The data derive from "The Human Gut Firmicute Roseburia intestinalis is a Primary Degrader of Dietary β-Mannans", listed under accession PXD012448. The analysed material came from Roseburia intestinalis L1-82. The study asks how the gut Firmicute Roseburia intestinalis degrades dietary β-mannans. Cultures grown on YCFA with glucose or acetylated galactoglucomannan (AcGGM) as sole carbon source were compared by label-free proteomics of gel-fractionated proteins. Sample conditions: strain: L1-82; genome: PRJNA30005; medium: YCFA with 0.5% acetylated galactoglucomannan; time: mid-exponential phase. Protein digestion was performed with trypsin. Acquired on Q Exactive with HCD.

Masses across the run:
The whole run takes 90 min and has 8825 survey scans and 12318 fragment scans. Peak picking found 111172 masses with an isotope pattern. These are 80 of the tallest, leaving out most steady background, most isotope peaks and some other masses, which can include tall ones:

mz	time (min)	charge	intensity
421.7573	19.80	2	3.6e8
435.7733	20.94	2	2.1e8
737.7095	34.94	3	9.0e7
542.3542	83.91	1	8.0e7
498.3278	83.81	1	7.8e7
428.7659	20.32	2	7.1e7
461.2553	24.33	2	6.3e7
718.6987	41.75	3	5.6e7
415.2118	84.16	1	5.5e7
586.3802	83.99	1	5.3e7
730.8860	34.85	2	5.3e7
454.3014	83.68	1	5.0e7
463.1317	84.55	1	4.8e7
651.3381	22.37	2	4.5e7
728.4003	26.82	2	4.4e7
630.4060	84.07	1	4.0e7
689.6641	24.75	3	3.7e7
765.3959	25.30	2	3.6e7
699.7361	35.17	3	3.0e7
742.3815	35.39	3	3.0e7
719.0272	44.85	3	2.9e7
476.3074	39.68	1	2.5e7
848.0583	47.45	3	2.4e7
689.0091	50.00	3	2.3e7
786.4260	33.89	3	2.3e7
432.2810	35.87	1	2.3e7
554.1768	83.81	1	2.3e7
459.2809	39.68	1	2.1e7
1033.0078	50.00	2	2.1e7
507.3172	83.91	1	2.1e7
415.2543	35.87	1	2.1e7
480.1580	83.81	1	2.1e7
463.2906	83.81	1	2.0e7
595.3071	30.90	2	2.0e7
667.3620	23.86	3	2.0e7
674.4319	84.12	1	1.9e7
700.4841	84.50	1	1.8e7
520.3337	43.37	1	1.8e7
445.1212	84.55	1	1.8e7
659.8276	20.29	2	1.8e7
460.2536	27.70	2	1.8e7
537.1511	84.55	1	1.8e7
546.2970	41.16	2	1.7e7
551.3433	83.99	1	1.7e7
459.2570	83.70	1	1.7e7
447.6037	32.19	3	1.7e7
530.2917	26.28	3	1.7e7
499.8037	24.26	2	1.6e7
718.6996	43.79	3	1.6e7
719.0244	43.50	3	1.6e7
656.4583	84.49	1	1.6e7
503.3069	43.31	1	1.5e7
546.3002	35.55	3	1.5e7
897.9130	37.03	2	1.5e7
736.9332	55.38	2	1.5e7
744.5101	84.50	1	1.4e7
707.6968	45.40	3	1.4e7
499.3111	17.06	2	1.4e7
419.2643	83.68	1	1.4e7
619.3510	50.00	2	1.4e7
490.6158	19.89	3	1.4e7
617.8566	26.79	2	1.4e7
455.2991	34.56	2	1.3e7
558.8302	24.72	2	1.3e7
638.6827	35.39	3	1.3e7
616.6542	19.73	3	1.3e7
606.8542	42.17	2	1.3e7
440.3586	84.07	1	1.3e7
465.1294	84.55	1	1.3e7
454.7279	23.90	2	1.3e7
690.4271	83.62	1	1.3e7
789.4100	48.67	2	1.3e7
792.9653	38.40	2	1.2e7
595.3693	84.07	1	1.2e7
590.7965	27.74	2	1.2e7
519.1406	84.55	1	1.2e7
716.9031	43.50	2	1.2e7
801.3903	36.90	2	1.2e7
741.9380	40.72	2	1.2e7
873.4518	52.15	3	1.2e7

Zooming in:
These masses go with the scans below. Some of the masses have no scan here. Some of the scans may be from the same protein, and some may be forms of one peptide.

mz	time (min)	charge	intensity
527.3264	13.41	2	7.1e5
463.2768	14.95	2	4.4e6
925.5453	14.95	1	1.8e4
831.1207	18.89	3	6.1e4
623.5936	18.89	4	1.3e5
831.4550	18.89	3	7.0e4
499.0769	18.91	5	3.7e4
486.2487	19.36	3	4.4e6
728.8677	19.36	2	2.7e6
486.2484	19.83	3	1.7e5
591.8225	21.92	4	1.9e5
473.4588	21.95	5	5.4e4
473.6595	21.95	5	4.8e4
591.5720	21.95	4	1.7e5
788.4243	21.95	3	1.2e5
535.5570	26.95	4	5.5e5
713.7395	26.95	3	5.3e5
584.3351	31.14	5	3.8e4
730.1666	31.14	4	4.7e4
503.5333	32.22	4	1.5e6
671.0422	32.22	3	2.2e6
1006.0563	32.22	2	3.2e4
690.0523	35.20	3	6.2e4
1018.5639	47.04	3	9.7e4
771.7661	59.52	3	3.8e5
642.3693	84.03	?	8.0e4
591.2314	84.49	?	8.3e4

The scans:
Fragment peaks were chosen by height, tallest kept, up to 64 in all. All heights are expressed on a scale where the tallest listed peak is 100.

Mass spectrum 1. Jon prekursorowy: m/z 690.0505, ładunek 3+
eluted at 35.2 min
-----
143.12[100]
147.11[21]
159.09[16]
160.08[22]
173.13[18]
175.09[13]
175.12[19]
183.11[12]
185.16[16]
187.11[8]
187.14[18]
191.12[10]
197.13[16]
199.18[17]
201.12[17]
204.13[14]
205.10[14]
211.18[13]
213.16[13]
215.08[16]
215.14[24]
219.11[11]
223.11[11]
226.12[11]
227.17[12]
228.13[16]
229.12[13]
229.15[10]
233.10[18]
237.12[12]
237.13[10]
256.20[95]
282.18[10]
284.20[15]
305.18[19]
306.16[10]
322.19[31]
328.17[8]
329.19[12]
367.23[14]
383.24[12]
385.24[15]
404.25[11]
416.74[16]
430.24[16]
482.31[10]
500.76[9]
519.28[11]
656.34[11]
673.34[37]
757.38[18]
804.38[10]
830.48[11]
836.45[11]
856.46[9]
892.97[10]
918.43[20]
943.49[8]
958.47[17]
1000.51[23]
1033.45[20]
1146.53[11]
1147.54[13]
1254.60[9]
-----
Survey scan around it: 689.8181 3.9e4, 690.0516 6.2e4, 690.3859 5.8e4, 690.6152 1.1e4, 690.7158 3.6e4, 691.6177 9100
Peak annotations: 147.11 is y1 +K | 204.13 is y2 +G | 305.18 is y3 +T | 404.25 is y4 +V | 519.28 is y5 +D | 656.34 is y6 +H | 757.38 is y7 +T | 856.46 is y8 +V | 943.49 is y9 +S | 1000.51 is y10 +G | 500.76 is y10 2+ | 892.97 is y17 2+ | 284.20 is b2 +[Carbamidomethyl]-LI | 385.24 is b3 +T | 187.11 is y2-NH3 | 367.23 is b3-H2O | 143.12 is a1 | 256.20 is a2
Candidate: [Carbamidomethyl]-LITVKLDEVGSVTHDVTGK - 0.75 / anything else - 0.25
From: Small ribosomal subunit protein uS5 (rpsE, C7GCY7), if the peptide is right

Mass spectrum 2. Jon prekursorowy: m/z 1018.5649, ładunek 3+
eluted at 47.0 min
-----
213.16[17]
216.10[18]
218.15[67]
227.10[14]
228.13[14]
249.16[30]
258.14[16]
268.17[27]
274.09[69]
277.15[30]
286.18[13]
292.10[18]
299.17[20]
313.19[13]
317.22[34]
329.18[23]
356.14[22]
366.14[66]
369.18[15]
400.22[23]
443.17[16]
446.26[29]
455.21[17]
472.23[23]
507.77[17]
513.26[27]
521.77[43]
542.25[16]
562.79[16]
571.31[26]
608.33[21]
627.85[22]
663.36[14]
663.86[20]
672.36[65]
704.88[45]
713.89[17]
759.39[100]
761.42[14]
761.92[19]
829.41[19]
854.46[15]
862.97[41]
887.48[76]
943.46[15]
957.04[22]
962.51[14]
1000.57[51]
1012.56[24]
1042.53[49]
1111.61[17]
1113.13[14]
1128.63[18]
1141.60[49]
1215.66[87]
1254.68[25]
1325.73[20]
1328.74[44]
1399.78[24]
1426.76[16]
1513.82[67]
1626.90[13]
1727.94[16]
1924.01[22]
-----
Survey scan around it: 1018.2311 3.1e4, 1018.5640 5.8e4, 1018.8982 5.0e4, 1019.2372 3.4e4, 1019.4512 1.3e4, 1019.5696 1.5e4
Peak annotations: 218.15 is y2 +AK | 317.22 is y3 +V | 446.26 is y4 +E | 672.36 is y6 +PE | 759.39 is y7 +S | 887.48 is y8 +K | 1000.57 is y9 +L | 1128.63 is y10 +Q | 1215.66 is y11 +S | 608.33 is y11 2+ | 1328.74 is y12 +L | 1399.78 is y13 +A | 1513.82 is y14 +N | 1626.90 is y15 +I | 1727.94 is y16 +T | 258.14 is b3 +SLG | 829.41 is b8 | 943.46 is b9 +N | 472.23 is b9 2+ | 1042.53 is b10 +V | 521.77 is b10 2+ | 1141.60 is b11 +V | 571.31 is b11 2+ | 1254.68 is b12 +L | 627.85 is b12 2+ | 1325.73 is b13 +A | 663.36 is b13 2+ | 1426.76 is b14 +T | 713.89 is b14 2+ | 862.97 is b17 2+ +INA | 1111.61 is y10-NH3 | 513.26 is b10-NH3 2+ | 562.79 is b11-NH3 2+ | 704.88 is b14-H2O 2+ | 761.42 is b15-H2O 2+ | 854.46 is b17-NH3 2+ | 1012.56 is precursor-NH3 3+ | 213.16 is int VL | 216.10 is int SQ | 227.10 is int PE | 228.13 is int IN | 268.17 is int LAT-H2O | 286.18 is int LAT | 299.17 is int INA | 313.19 is int NVV | 329.18 is int TIN | 356.14 is int PEE | 400.22 is int ATIN | 443.17 is int SPEE | 455.21 is int PEEV | 663.86 is b13 2+ M+1 | 761.92 is b15-H2O 2+ M+1
Candidate: SLGSNNKQNVVLATINALSQLKSPEEVAK with an M+1 precursor - 0.99
From: Small ribosomal subunit protein uS5 (rpsE, C7GCY7)

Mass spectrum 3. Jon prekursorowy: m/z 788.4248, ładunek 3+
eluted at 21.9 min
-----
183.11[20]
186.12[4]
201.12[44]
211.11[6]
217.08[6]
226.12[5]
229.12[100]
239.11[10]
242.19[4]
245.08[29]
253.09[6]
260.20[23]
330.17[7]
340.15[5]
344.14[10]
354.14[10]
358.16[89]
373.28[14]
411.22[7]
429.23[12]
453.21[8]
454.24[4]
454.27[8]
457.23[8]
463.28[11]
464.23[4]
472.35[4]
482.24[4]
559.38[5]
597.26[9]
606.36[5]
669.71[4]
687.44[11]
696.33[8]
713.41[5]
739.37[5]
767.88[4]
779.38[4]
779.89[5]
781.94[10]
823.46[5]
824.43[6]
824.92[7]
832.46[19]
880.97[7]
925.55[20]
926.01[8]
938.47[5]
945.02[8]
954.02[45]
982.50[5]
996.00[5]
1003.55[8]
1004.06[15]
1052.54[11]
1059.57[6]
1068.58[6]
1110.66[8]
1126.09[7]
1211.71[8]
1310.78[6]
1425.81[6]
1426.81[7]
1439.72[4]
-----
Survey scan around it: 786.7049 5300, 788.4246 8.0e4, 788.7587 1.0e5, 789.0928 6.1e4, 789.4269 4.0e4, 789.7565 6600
Peak annotations: 260.20 is y2 +LK | 373.28 is y3 +L | 472.35 is y4 +V | 559.38 is y5 +S | 687.44 is y7 +GA | 925.55 is y9 +HT | 463.28 is y9 2+ | 1110.66 is y11 +GK | 1211.71 is y12 +T | 606.36 is y12 2+ | 1310.78 is y13 +V | 1425.81 is y14 +D | 713.41 is y14 2+ | 781.94 is y15 2+ +H | 832.46 is y16 2+ +T | 954.02 is y19 2+ +GSV | 1003.55 is y20 2+ +V | 229.12 is b2 +LD | 358.16 is b3 +E | 457.23 is b4 +V | 996.00 is b20 2+ | 1052.54 is b21 2+ +L | 242.19 is y2-H2O | 454.27 is y9-H2O 2+ | 823.46 is y16-H2O 2+ | 945.02 is y19-H2O 2+ | 1059.57 is y21-NH3 2+ | 211.11 is b2-H2O | 340.15 is b3-H2O | 779.38 is b15-H2O 2+ | 779.89 is b15-NH3 2+ | 201.12 is a2 | 330.17 is a3 | 429.23 is a4 | 186.12 is int GK | 217.08 is int DE-CO | 239.11 is int TH | 245.08 is int DE | 253.09 is int HD | 344.14 is int DEV | 354.14 is int THD | 453.21 is int VTHD | 1004.06 is y20 2+ M+1 | 1426.81 is y14 M+1
Candidate: LDEVGSVTHDVTGKHTGASVLLK - 0.99
From: Small ribosomal subunit protein uS5 (rpsE, C7GCY7)

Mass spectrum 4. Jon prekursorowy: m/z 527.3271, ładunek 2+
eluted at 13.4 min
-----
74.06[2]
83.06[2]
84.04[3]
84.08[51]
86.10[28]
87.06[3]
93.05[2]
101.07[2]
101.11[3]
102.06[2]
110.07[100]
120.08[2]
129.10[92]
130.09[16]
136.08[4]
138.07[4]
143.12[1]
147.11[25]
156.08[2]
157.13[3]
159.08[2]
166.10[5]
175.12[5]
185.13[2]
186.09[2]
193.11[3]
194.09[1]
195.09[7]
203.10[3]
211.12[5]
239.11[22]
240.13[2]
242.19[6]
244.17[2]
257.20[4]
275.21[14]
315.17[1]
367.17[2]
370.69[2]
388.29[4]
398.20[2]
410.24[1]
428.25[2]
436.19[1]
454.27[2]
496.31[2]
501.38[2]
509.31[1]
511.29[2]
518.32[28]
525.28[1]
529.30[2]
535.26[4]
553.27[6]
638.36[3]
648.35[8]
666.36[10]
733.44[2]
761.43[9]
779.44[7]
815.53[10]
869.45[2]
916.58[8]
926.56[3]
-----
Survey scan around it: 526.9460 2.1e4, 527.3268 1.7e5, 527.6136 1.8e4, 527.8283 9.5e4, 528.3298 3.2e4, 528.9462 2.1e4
Peak annotations: 147.11 is y1 +K | 275.21 is y2 +K | 388.29 is y3 +L | 501.38 is y4 +L | 815.53 is y8 | 916.58 is y9 +T | 239.11 is b2 +HT | 367.17 is b4 +GA | 553.27 is b6 +SV | 666.36 is b7 +L | 779.44 is b8 +L | 454.27 is b9 2+ +K | 129.10 is y1-H2O | 130.09 is y1-NH3 | 257.20 is y2-H2O | 436.19 is b5-H2O | 535.26 is b6-H2O | 648.35 is b7-H2O | 761.43 is b8-H2O | 211.12 is a2 | 525.28 is a6 | 638.36 is a7 | 518.32 is precursor-H2O 2+ | 159.08 is int TG | 242.19 is int LK | 315.17 is int GASV | 74.06 is immonium T | 84.08 is immonium K-NH3 | 86.10 is immonium L/I | 101.11 is immonium K | 110.07 is immonium H
Candidate: HTGASVLLKK - 0.99
From: Small ribosomal subunit protein uS5 (rpsE, C7GCY7)

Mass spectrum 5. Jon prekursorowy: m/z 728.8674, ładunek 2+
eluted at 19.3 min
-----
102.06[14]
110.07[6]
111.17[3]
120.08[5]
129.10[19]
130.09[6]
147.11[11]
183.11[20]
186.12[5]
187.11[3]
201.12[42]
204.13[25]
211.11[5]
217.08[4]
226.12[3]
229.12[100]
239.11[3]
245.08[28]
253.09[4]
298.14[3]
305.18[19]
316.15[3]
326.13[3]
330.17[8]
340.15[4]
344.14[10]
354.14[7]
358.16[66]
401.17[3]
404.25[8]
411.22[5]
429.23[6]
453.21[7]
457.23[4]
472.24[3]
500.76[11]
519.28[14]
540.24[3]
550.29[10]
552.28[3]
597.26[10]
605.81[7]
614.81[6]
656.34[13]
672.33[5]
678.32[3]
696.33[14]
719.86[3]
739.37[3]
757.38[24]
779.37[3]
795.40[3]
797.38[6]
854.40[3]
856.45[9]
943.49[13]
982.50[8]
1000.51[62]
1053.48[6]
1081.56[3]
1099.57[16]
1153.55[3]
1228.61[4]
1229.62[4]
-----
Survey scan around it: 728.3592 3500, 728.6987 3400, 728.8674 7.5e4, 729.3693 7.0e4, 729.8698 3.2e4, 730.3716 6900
Relative to scan 3, the neutral mass is about 906.53 Da lighter. Recurring here: scan 3's b2, b3 and b4. Shifted by that mass, divided by the ion's charge: that scan's y11 to 204.13 (y2 here), y12 to 305.18 (y3 here), y13 to 404.25 (y4 here), y14 to 519.28 (y5 here), y19 2+ to 500.76 (y10 2+ here).
Peak annotations: 147.11 is y1 +K | 204.13 is y2 +G | 305.18 is y3 +T | 404.25 is y4 +V | 519.28 is y5 +D | 656.34 is y6 +H | 757.38 is y7 +T | 856.45 is y8 +V | 943.49 is y9 +S | 472.24 is y9 2+ | 1000.51 is y10 +G | 500.76 is y10 2+ | 1099.57 is y11 +V | 550.29 is y11 2+ | 1228.61 is y12 +E | 614.81 is y12 2+ | 672.33 is y13 2+ +D | 229.12 is b2 +LD | 358.16 is b3 +E | 457.23 is b4 +V | 1053.48 is b10 | 129.10 is y1-H2O | 130.09 is y1-NH3 | 186.12 is y2-H2O | 187.11 is y2-NH3 | 739.37 is y7-H2O | 982.50 is y10-H2O | 1081.56 is y11-H2O | 605.81 is y12-H2O 2+ | 211.11 is b2-H2O | 340.15 is b3-H2O | 201.12 is a2 | 330.17 is a3 | 429.23 is a4 | 719.86 is precursor-H2O 2+ | 217.08 is int DE-CO | 239.11 is int TH | 245.08 is int DE | 253.09 is int HD | 298.14 is int DVT-H2O | 316.15 is int DVT | 326.13 is int DEV-H2O | 344.14 is int DEV | 354.14 is int THD | 401.17 is int DEVG | 453.21 is int VTHD | 102.06 is immonium E | 110.07 is immonium H | 1229.62 is y12 M+1
Candidate: LDEVGSVTHDVTGK - 0.99
From: Small ribosomal subunit protein uS5 (rpsE, C7GCY7)

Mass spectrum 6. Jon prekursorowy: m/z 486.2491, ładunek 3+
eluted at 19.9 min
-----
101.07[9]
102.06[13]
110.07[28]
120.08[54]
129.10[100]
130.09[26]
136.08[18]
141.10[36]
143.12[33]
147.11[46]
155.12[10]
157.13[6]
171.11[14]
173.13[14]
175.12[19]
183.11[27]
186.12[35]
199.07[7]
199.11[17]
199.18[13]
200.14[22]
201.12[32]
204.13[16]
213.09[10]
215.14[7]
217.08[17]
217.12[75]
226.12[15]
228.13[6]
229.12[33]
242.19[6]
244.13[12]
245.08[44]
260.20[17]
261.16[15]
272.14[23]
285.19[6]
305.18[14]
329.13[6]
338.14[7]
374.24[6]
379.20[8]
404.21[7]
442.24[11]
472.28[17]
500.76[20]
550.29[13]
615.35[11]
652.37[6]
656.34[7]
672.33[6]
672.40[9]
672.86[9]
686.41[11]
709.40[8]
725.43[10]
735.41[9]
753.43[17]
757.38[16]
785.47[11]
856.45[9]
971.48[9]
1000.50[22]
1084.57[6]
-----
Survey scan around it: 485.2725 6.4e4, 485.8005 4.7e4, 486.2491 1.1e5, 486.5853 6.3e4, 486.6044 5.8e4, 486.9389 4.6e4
Same neutral mass as scan 5, in a different charge state. Recurring here: that scan's y3, y6, y7, y8, y10, y10 2+, y11 2+ and y13 2+.
Peak annotations: 147.11 is y1 +K | 204.13 is y2 +G | 305.18 is y3 +T | 656.34 is y6 +HDV | 757.38 is y7 +T | 379.20 is y7 2+ | 856.45 is y8 +V | 1000.50 is y10 +GS | 500.76 is y10 2+ | 550.29 is y11 2+ +V | 672.33 is y13 2+ +DE | 229.12 is b2 +LD | 129.10 is y1-H2O | 130.09 is y1-NH3 | 186.12 is y2-H2O | 201.12 is a2 | 226.12 is int VGS-H2O | 244.13 is int VGS | 102.06 is immonium E | 110.07 is immonium H
Candidate: LDEVGSVTHDVTGK - 0.99
From: Small ribosomal subunit protein uS5 (rpsE, C7GCY7)

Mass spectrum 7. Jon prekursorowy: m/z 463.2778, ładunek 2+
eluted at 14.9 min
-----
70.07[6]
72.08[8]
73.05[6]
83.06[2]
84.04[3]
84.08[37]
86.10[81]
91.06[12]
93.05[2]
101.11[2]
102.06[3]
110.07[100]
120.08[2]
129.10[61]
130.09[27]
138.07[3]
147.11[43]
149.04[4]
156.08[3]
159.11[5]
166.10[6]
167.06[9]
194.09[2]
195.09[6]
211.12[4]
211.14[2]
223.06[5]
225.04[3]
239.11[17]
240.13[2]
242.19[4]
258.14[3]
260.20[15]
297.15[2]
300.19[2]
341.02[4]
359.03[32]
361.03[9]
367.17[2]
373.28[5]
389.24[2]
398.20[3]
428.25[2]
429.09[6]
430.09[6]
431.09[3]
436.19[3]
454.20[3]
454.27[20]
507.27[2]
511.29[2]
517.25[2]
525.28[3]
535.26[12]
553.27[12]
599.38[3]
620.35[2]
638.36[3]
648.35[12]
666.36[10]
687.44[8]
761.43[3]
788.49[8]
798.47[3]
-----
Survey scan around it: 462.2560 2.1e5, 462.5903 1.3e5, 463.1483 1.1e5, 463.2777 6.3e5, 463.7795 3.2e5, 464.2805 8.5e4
Against scan 4, this peptide measures about 128.10 Da lighter. Recurring here: that scan's b2, b4, b6, b7 and y1. Moved by the same mass: scan 4's y3 to 260.20 (y2 here), y4 to 373.28 (y3 here), y8 to 687.44 (y7 here), y9 to 788.49 (y8 here).
Peak annotations: 147.11 is y1 +K | 260.20 is y2 +L | 373.28 is y3 +L | 687.44 is y7 | 788.49 is y8 +T | 239.11 is b2 +HT | 367.17 is b4 +GA | 454.20 is b5 +S | 553.27 is b6 +V | 666.36 is b7 +L | 129.10 is y1-H2O | 130.09 is y1-NH3 | 242.19 is y2-H2O | 436.19 is b5-H2O | 535.26 is b6-H2O | 648.35 is b7-H2O | 761.43 is b8-H2O | 211.12 is a2 | 525.28 is a6 | 638.36 is a7 | 454.27 is precursor-H2O 2+ | 240.13 is int ASV-H2O | 258.14 is int ASV | 300.19 is int SVL | 72.08 is immonium V | 84.08 is immonium K-NH3 | 86.10 is immonium L/I | 101.11 is immonium K | 110.07 is immonium H
Candidate: HTGASVLLK - 0.99
From: Small ribosomal subunit protein uS5 (rpsE, C7GCY7)

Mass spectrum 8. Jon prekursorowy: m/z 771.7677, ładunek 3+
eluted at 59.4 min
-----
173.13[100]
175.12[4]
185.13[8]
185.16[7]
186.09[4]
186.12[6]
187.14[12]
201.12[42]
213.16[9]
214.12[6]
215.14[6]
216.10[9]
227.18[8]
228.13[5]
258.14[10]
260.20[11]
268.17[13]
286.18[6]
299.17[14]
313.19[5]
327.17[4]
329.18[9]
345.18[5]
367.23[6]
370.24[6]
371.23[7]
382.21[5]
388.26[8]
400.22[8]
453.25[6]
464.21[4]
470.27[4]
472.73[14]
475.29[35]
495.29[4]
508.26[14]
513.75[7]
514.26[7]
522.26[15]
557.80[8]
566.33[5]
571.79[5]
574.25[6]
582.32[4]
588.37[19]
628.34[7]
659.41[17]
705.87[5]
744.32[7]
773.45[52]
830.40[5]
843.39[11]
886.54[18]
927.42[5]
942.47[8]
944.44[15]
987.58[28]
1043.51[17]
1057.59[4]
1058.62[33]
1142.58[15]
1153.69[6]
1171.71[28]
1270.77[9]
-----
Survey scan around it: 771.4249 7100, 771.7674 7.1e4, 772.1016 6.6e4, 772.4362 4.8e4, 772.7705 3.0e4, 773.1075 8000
Peak annotations: 260.20 is y2 +LK | 388.26 is y3 +Q | 475.29 is y4 +S | 588.37 is y5 +L | 659.41 is y6 +A | 773.45 is y7 +N | 886.54 is y8 +I | 987.58 is y9 +T | 1058.62 is y10 +A | 1171.71 is y11 +L | 1270.77 is y12 +V | 201.12 is b2 +SL | 258.14 is b3 +G | 345.18 is b4 +S | 574.25 is b6 +NN[Deamidated] | 830.40 is b8 +KQ | 944.44 is b9 +N | 472.73 is b9 2+ | 1043.51 is b10 +V | 522.26 is b10 2+ | 1142.58 is b11 +V | 571.79 is b11 2+ | 628.34 is b12 2+ +L | 370.24 is y3-H2O | 371.23 is y3-NH3 | 286.18 is y5-NH3 2+ | 1153.69 is y11-H2O | 327.17 is b4-H2O | 927.42 is b9-NH3 | 464.21 is b9-NH3 2+ | 513.75 is b10-NH3 2+ | 705.87 is b14-NH3 2+ | 173.13 is a2 | 185.13 is int LA | 185.16 is int VL-CO | 186.09 is int NA | 186.12 is int NV-CO | 187.14 is int TI-CO | 213.16 is int VL | 214.12 is int NV | 215.14 is int TI | 216.10 is int SQ | 228.13 is int IN | 299.17 is int INA | 313.19 is int NVV | 329.18 is int TIN | 400.22 is int ATIN | 470.27 is int KQNV
Candidate: SLGSNN[Deamidated]KQNVVLATINALSQLK - 0.60 / SLGSN[Deamidated]NKQNVVLATINALSQLK - 0.35
From: Small ribosomal subunit protein uS5 (rpsE, C7GCY7)

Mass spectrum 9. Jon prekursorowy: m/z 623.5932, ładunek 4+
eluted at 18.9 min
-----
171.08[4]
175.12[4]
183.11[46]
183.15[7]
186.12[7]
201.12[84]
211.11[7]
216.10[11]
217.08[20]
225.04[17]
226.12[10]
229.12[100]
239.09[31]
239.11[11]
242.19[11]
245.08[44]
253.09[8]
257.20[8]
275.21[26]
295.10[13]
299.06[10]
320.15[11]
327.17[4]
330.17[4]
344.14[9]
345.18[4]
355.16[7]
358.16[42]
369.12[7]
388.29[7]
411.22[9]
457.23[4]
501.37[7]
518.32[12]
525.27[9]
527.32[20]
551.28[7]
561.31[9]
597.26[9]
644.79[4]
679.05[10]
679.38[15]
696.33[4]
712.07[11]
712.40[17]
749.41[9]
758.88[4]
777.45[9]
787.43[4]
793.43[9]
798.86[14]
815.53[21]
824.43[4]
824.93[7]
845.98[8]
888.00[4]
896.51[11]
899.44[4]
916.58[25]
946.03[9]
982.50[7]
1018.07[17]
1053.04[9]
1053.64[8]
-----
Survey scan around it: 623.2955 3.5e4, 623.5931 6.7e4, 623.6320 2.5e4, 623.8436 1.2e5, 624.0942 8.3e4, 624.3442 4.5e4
Relative to scan 3, this peptide measures about 128.09 Da heavier. Shared peaks include that scan's b2, b3 and b4. Moved by the same mass, divided by the ion's charge: scan 3's y2 to 388.29 (y3 here), y3 to 501.37 (y4 here), y7 to 815.53 (y8 here), y9 to 1053.64 (y10 here), y9 2+ to 527.32 (y10 2+ here).
Peak annotations: 275.21 is y2 +KK | 388.29 is y3 +L | 501.37 is y4 +L | 815.53 is y8 | 916.58 is y9 +T | 1053.64 is y10 +H | 527.32 is y10 2+ | 777.45 is y15 2+ | 845.98 is y16 2+ +H | 896.51 is y17 2+ +T | 1018.07 is y20 2+ +GSV | 679.05 is y20 3+ | 712.07 is y21 3+ +V | 793.43 is y23 3+ +DE | 229.12 is b2 +LD | 358.16 is b3 +E | 457.23 is b4 +V | 257.20 is y2-H2O | 518.32 is y10-H2O 2+ | 211.11 is b2-H2O | 201.12 is a2 | 330.17 is a3 | 186.12 is int GK | 216.10 is int GAS | 217.08 is int DE-CO | 239.11 is int TH | 242.19 is int LK | 245.08 is int DE | 253.09 is int HD | 344.14 is int DEV | 345.18 is int GSVT | 679.38 is y20 3+ M+1 | 712.40 is y21 3+ M+1
Candidate: LDEVGSVTHDVTGKHTGASVLLKK - 0.99
From: Small ribosomal subunit protein uS5 (rpsE, C7GCY7)

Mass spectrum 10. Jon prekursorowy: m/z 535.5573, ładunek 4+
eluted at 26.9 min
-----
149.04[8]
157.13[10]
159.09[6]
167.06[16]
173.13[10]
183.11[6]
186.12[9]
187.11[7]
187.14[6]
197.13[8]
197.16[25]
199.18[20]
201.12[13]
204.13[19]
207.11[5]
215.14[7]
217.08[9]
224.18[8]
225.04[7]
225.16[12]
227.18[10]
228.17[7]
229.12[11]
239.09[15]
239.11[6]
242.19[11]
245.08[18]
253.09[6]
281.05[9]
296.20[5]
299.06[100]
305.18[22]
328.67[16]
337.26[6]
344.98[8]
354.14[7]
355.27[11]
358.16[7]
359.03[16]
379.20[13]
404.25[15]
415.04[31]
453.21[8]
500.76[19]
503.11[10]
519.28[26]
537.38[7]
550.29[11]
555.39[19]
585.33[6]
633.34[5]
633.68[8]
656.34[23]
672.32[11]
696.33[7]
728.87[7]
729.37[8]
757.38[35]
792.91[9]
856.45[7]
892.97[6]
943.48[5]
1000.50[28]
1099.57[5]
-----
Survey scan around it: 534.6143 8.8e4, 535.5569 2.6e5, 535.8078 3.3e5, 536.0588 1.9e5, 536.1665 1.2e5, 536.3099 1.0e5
Compared with scan 6, this peptide measures about 682.47 Da heavier. The peaks in common include scan 6's y6, y7, y7 2+, y8, y10, y10 2+, y11 2+ and y13 2+.
Peak annotations: 204.13 is y2 +GK | 305.18 is y3 +T | 404.25 is y4 +V | 519.28 is y5 +D | 656.34 is y6 +H | 328.67 is y6 2+ | 757.38 is y7 +T | 379.20 is y7 2+ | 856.45 is y8 +V | 943.48 is y9 +S | 1000.50 is y10 +G | 500.76 is y10 2+ | 1099.57 is y11 +V | 550.29 is y11 2+ | 672.32 is y13 2+ +DE | 728.87 is y14 2+ +L | 792.91 is y15 2+ +K | 892.97 is y17 2+ +TV | 633.34 is y18 3+ +I | 242.19 is b2 +KL | 355.27 is b3 +I | 555.39 is b5 +TV | 186.12 is y2-H2O | 187.11 is y2-NH3 | 224.18 is b2-H2O | 225.16 is b2-NH3 | 337.26 is b3-H2O | 537.38 is b5-H2O | 173.13 is int TV-CO | 183.11 is int TV-H2O | 187.14 is int IT-CO | 197.13 is int IT-H2O | 199.18 is int LI-CO | 201.12 is int TV | 215.14 is int IT | 217.08 is int DE-CO | 227.18 is int LI | 228.17 is int VK | 229.12 is int LD | 239.11 is int TH | 245.08 is int DE | 253.09 is int HD | 354.14 is int THD | 358.16 is int LDE | 453.21 is int VTHD | 633.68 is y18 3+ M+1 | 729.37 is y14 2+ M+1
Candidate: KLITVKLDEVGSVTHDVTGK - 0.99
From: Small ribosomal subunit protein uS5 (rpsE, C7GCY7)

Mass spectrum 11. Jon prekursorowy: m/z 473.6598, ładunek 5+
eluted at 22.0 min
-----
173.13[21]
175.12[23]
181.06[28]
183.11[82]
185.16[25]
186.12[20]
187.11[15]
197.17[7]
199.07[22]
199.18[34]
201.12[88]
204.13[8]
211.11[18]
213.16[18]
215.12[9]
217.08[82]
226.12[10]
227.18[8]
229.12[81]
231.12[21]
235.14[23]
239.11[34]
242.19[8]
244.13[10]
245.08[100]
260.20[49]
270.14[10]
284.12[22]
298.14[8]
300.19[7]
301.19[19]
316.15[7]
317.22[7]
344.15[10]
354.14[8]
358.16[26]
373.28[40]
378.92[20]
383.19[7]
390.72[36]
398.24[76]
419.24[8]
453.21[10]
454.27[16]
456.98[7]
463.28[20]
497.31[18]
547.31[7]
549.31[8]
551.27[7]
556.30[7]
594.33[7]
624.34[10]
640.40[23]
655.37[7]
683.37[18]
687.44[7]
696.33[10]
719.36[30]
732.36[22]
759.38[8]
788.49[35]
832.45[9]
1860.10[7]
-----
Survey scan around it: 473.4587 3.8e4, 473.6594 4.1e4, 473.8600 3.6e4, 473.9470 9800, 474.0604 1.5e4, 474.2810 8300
Peak annotations: 260.20 is y2 +LK | 373.28 is y3 +L | 687.44 is y7 | 788.49 is y8 +T | 463.28 is y9 2+ +H | 229.12 is b2 +LD | 358.16 is b3 +E | 242.19 is y2-H2O | 454.27 is y9-H2O 2+ | 211.11 is b2-H2O | 201.12 is a2 | 226.12 is int VGS-H2O | 244.13 is int VGS | 298.14 is int DVT-H2O | 300.19 is int SVL | 316.15 is int DVT | 344.15 is int DEV | 354.14 is int THD | 453.21 is int VTHD
Candidate: LDEVGSVTHDVTGKHTGASVLLK with an M+1 precursor - 0.90
From: Small ribosomal subunit protein uS5 (rpsE, C7GCY7)

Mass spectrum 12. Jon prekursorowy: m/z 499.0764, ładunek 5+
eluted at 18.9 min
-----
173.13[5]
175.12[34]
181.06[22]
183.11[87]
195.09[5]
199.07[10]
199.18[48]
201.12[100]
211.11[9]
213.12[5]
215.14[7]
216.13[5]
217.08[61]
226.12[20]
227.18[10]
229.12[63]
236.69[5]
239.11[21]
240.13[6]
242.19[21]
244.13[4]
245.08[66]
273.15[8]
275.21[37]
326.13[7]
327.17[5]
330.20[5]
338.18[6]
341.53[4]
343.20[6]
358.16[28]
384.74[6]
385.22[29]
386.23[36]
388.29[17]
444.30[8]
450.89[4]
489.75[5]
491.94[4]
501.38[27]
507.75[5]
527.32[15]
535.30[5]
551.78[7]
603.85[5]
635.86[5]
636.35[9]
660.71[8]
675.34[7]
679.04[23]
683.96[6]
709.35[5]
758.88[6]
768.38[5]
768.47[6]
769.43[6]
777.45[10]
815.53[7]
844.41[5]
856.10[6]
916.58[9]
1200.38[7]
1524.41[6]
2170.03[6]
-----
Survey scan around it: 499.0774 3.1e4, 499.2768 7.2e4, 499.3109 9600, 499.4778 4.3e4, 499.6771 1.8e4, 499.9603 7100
The same neutral mass as scan 9, at another charge and at about the same time. The peaks in common include scan 9's y2, y3, y4, y8, y9, y10 2+, y15 2+ and y20 3+.
Peak annotations: 275.21 is y2 +KK | 388.29 is y3 +L | 501.38 is y4 +L | 815.53 is y8 | 916.58 is y9 +T | 527.32 is y10 2+ +H | 777.45 is y15 2+ | 679.04 is y20 3+ | 229.12 is b2 +LD | 358.16 is b3 +E | 211.11 is b2-H2O | 201.12 is a2 | 226.12 is int VGS-H2O | 244.13 is int VGS | 338.18 is int VTH | 343.20 is int VGSV
Candidate: LDEVGSVTHDVTGKHTGASVLLKK - 0.90
From: Small ribosomal subunit protein uS5 (rpsE, C7GCY7)

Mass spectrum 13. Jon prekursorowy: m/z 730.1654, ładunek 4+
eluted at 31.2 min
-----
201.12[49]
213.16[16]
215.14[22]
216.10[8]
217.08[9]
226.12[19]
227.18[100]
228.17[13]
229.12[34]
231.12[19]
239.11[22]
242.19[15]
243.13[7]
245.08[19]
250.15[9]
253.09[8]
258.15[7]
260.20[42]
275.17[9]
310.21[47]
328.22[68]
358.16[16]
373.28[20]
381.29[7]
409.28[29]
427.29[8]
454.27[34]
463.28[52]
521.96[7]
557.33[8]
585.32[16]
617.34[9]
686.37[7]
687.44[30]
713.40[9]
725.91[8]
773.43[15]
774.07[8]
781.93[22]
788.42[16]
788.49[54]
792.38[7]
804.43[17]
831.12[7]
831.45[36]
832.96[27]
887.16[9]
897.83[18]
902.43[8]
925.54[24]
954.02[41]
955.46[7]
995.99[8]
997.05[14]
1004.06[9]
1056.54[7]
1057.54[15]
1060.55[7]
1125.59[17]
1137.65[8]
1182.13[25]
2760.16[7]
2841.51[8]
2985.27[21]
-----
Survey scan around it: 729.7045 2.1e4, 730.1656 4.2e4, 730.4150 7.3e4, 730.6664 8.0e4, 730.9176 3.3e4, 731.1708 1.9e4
Compared with scan 3, the neutral mass is about 554.38 Da heavier. The peaks in common include scan 3's y2, y3, y7, y9, y9 2+, y14 2+, y15 2+ and y19 2+.
Peak annotations: 260.20 is y2 +LK | 373.28 is y3 +L | 687.44 is y7 | 788.49 is y8 +T | 925.54 is y9 +H | 463.28 is y9 2+ | 713.40 is y14 2+ | 781.93 is y15 2+ +H | 617.34 is y18 3+ +SVT | 954.02 is y19 2+ +G | 1125.59 is y22 2+ +DEV | 1182.13 is y23 2+ +L | 788.42 is y23 3+ | 831.12 is y24 3+ +K | 897.83 is y26 3+ +TV | 227.18 is b2 +LI | 328.22 is b3 +T | 427.29 is b4 +V | 804.43 is b15 2+ | 997.05 is b19 2+ | 242.19 is y2-H2O | 454.27 is y9-H2O 2+ | 773.43 is y15-NH3 2+ | 310.21 is b3-H2O | 409.28 is b4-H2O | 1137.65 is b11-H2O | 725.91 is precursor-NH3 4+ | 201.12 is int TV | 213.16 is int VL | 215.14 is int IT | 216.10 is int GAS | 217.08 is int DE-CO | 228.17 is int VK | 229.12 is int LD | 239.11 is int TH | 245.08 is int DE | 253.09 is int HD | 258.15 is int VTG | 358.16 is int LDE
Candidate: LITVKLDEVGSVTHDVTGKHTGASVLLK - 0.99
From: Small ribosomal subunit protein uS5 (rpsE, C7GCY7)

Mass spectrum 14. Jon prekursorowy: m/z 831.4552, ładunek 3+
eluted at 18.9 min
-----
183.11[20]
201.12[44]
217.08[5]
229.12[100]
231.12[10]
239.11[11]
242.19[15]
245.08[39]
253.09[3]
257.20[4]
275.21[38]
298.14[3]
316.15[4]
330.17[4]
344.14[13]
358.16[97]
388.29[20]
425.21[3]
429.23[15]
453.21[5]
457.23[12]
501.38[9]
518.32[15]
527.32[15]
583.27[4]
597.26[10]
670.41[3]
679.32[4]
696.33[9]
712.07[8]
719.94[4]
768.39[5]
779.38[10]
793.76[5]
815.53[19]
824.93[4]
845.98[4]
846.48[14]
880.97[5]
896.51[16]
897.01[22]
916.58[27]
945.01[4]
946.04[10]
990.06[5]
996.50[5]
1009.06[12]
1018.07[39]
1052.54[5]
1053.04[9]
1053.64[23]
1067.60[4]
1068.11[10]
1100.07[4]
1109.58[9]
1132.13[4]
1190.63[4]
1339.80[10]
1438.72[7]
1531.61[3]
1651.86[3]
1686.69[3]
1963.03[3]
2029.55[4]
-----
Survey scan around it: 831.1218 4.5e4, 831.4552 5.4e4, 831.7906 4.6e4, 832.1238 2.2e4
Peak annotations: 275.21 is y2 +KK | 388.29 is y3 +L | 501.38 is y4 +L | 815.53 is y8 | 916.58 is y9 +T | 1053.64 is y10 +H | 527.32 is y10 2+ | 1339.80 is y13 +TGK | 670.41 is y13 2+ | 719.94 is y14 2+ +V | 845.98 is y16 2+ +HD | 896.51 is y17 2+ +T | 946.04 is y18 2+ +V | 1018.07 is y20 2+ +GS | 1067.60 is y21 2+ +V | 712.07 is y21 3+ | 1132.13 is y22 2+ +E | 229.12 is b2 +LD | 358.16 is b3 +E | 457.23 is b4 +V | 1438.72 is b14 | 1052.54 is b21 2+ | 257.20 is y2-H2O | 518.32 is y10-H2O 2+ | 1009.06 is y20-H2O 2+ | 583.27 is b6-H2O | 779.38 is b15-H2O 2+ | 1100.07 is b22-H2O 2+ | 201.12 is a2 | 330.17 is a3 | 429.23 is a4 | 217.08 is int DE-CO | 239.11 is int TH | 242.19 is int LK | 245.08 is int DE | 253.09 is int HD | 298.14 is int DVT-H2O | 316.15 is int DVT | 344.14 is int DEV | 425.21 is int SVTH | 453.21 is int VTHD | 846.48 is y16 2+ M+1 | 897.01 is y17 2+ M+1 | 1053.04 is b21 2+ M+1 | 1068.11 is y21 2+ M+1
Candidate: LDEVGSVTHDVTGKHTGASVLLKK with an M+1 precursor - 0.99
From: Small ribosomal subunit protein uS5 (rpsE, C7GCY7)

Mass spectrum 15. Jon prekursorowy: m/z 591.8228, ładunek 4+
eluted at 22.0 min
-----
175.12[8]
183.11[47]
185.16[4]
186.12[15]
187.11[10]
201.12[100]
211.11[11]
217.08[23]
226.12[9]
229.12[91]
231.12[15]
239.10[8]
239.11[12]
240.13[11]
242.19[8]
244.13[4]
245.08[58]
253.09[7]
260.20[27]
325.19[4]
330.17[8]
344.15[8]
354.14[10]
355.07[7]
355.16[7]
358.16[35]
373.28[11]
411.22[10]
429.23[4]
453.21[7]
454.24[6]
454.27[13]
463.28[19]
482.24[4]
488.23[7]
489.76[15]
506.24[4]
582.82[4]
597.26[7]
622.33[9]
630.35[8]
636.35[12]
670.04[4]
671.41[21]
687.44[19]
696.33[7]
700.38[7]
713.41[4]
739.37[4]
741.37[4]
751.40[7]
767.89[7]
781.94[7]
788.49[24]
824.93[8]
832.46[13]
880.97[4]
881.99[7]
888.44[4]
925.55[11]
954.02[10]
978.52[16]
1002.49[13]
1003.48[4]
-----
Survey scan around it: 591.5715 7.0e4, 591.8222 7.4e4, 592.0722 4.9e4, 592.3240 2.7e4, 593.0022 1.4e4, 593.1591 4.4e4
Peak annotations: 260.20 is y2 +LK | 373.28 is y3 +L | 687.44 is y7 | 788.49 is y8 +T | 925.55 is y9 +H | 463.28 is y9 2+ | 713.41 is y14 2+ | 781.94 is y15 2+ +H | 832.46 is y16 2+ +T | 881.99 is y17 2+ +V | 954.02 is y19 2+ +GS | 636.35 is y19 3+ | 229.12 is b2 +LD | 358.16 is b3 +E | 242.19 is y2-H2O | 454.27 is y9-H2O 2+ | 211.11 is b2-H2O | 201.12 is a2 | 330.17 is a3 | 186.12 is int GK | 187.11 is int SV | 217.08 is int DE-CO | 226.12 is int VGS-H2O | 239.11 is int TH | 244.13 is int VGS | 245.08 is int DE | 253.09 is int HD | 344.15 is int DEV | 354.14 is int THD | 453.21 is int VTHD
Candidate: LDEVGSVTHDVTGKHTGASVLLK with an M+1 precursor - 0.99
From: Small ribosomal subunit protein uS5 (rpsE, C7GCY7)

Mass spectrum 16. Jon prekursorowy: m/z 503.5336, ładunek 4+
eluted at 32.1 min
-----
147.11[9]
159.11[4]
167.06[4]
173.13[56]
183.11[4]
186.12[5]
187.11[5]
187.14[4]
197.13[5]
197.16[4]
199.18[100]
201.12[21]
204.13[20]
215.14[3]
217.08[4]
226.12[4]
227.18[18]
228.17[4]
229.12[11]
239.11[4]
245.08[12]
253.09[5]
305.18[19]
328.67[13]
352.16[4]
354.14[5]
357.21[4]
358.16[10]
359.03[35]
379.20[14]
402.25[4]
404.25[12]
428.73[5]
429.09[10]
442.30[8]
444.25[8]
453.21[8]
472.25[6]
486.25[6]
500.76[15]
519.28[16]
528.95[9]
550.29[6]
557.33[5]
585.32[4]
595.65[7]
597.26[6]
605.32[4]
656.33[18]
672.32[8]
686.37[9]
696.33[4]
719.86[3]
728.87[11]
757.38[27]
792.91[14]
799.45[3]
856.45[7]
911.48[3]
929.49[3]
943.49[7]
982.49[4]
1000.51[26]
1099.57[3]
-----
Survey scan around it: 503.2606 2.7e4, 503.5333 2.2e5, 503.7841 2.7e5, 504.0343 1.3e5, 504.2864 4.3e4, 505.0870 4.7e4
Relative to scan 10, this peptide measures about 128.09 Da lighter. Shared peaks include scan 10's y9, y10, y10 2+, y11, y11 2+, y13 2+, y14 2+ and y15 2+. Shifted by that mass: that scan's b3 to 227.18 (b2 here).
Peak annotations: 147.11 is y1 +K | 204.13 is y2 +G | 305.18 is y3 +T | 404.25 is y4 +V | 519.28 is y5 +D | 656.33 is y6 +H | 328.67 is y6 2+ | 757.38 is y7 +T | 379.20 is y7 2+ | 856.45 is y8 +V | 428.73 is y8 2+ | 943.49 is y9 +S | 472.25 is y9 2+ | 1000.51 is y10 +G | 500.76 is y10 2+ | 1099.57 is y11 +V | 550.29 is y11 2+ | 672.32 is y13 2+ +DE | 728.87 is y14 2+ +L | 792.91 is y15 2+ +K | 528.95 is y15 3+ | 595.65 is y17 3+ +TV | 227.18 is b2 +LI | 186.12 is y2-H2O | 187.11 is y2-NH3 | 982.49 is y10-H2O | 719.86 is y14-H2O 2+ | 199.18 is a2 | 173.13 is int TV-CO | 183.11 is int TV-H2O | 187.14 is int IT-CO | 197.13 is int IT-H2O | 201.12 is int TV | 215.14 is int IT | 217.08 is int DE-CO | 228.17 is int VK | 229.12 is int LD | 239.11 is int TH | 245.08 is int DE | 253.09 is int HD | 352.16 is int HDV | 354.14 is int THD | 357.21 is int KLD | 358.16 is int LDE | 442.30 is int ITVK | 453.21 is int VTHD | 486.25 is int KLDE
Candidate: LITVKLDEVGSVTHDVTGK - 0.99
From: Small ribosomal subunit protein uS5 (rpsE, C7GCY7)

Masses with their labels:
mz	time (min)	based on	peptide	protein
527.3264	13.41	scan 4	HTGASVLLKK	rpsE
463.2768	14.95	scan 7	HTGASVLLK	rpsE
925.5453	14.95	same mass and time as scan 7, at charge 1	HTGASVLLK	rpsE
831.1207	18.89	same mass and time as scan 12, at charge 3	LDEVGSVTHDVTGKHTGASVLLKK	rpsE
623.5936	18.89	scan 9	LDEVGSVTHDVTGKHTGASVLLKK	rpsE
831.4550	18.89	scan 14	LDEVGSVTHDVTGKHTGASVLLKK with an M+1 precursor	rpsE
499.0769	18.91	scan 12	LDEVGSVTHDVTGKHTGASVLLKK	rpsE
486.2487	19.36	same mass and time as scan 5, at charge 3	LDEVGSVTHDVTGK	rpsE
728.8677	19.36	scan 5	LDEVGSVTHDVTGK	rpsE
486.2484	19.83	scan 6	LDEVGSVTHDVTGK	rpsE
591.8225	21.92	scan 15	LDEVGSVTHDVTGKHTGASVLLK with an M+1 precursor	rpsE
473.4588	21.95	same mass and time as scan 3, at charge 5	LDEVGSVTHDVTGKHTGASVLLK	rpsE
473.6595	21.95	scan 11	LDEVGSVTHDVTGKHTGASVLLK with an M+1 precursor	rpsE
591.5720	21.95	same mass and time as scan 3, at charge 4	LDEVGSVTHDVTGKHTGASVLLK	rpsE
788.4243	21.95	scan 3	LDEVGSVTHDVTGKHTGASVLLK	rpsE
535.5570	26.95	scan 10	KLITVKLDEVGSVTHDVTGK	rpsE
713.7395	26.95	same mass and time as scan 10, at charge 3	KLITVKLDEVGSVTHDVTGK	rpsE
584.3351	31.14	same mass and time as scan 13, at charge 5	LITVKLDEVGSVTHDVTGKHTGASVLLK	rpsE
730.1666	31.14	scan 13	LITVKLDEVGSVTHDVTGKHTGASVLLK	rpsE
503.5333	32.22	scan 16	LITVKLDEVGSVTHDVTGK	rpsE
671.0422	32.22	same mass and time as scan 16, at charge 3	LITVKLDEVGSVTHDVTGK	rpsE
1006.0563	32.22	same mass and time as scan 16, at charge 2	LITVKLDEVGSVTHDVTGK	rpsE
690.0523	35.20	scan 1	[Carbamidomethyl]-LITVKLDEVGSVTHDVTGK (uncertain)	rpsE, if the peptide is right
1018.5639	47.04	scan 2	SLGSNNKQNVVLATINALSQLKSPEEVAK with an M+1 precursor	rpsE
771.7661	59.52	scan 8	SLGSNN[Deamidated]KQNVVLATINALSQLK (site uncertain)	rpsE
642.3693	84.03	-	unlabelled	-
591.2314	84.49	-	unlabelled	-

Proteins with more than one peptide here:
- Scans 2, 3, 4, 5, 6, 7, 8, 9, 10, 11, 12, 13, 14, 15 and 16: 10 peptides of Small ribosomal subunit protein uS5 (rpsE, C7GCY7). These scans cover residues 72-101 and 130-158 of its 169 residues. Scan 1 may belong here too.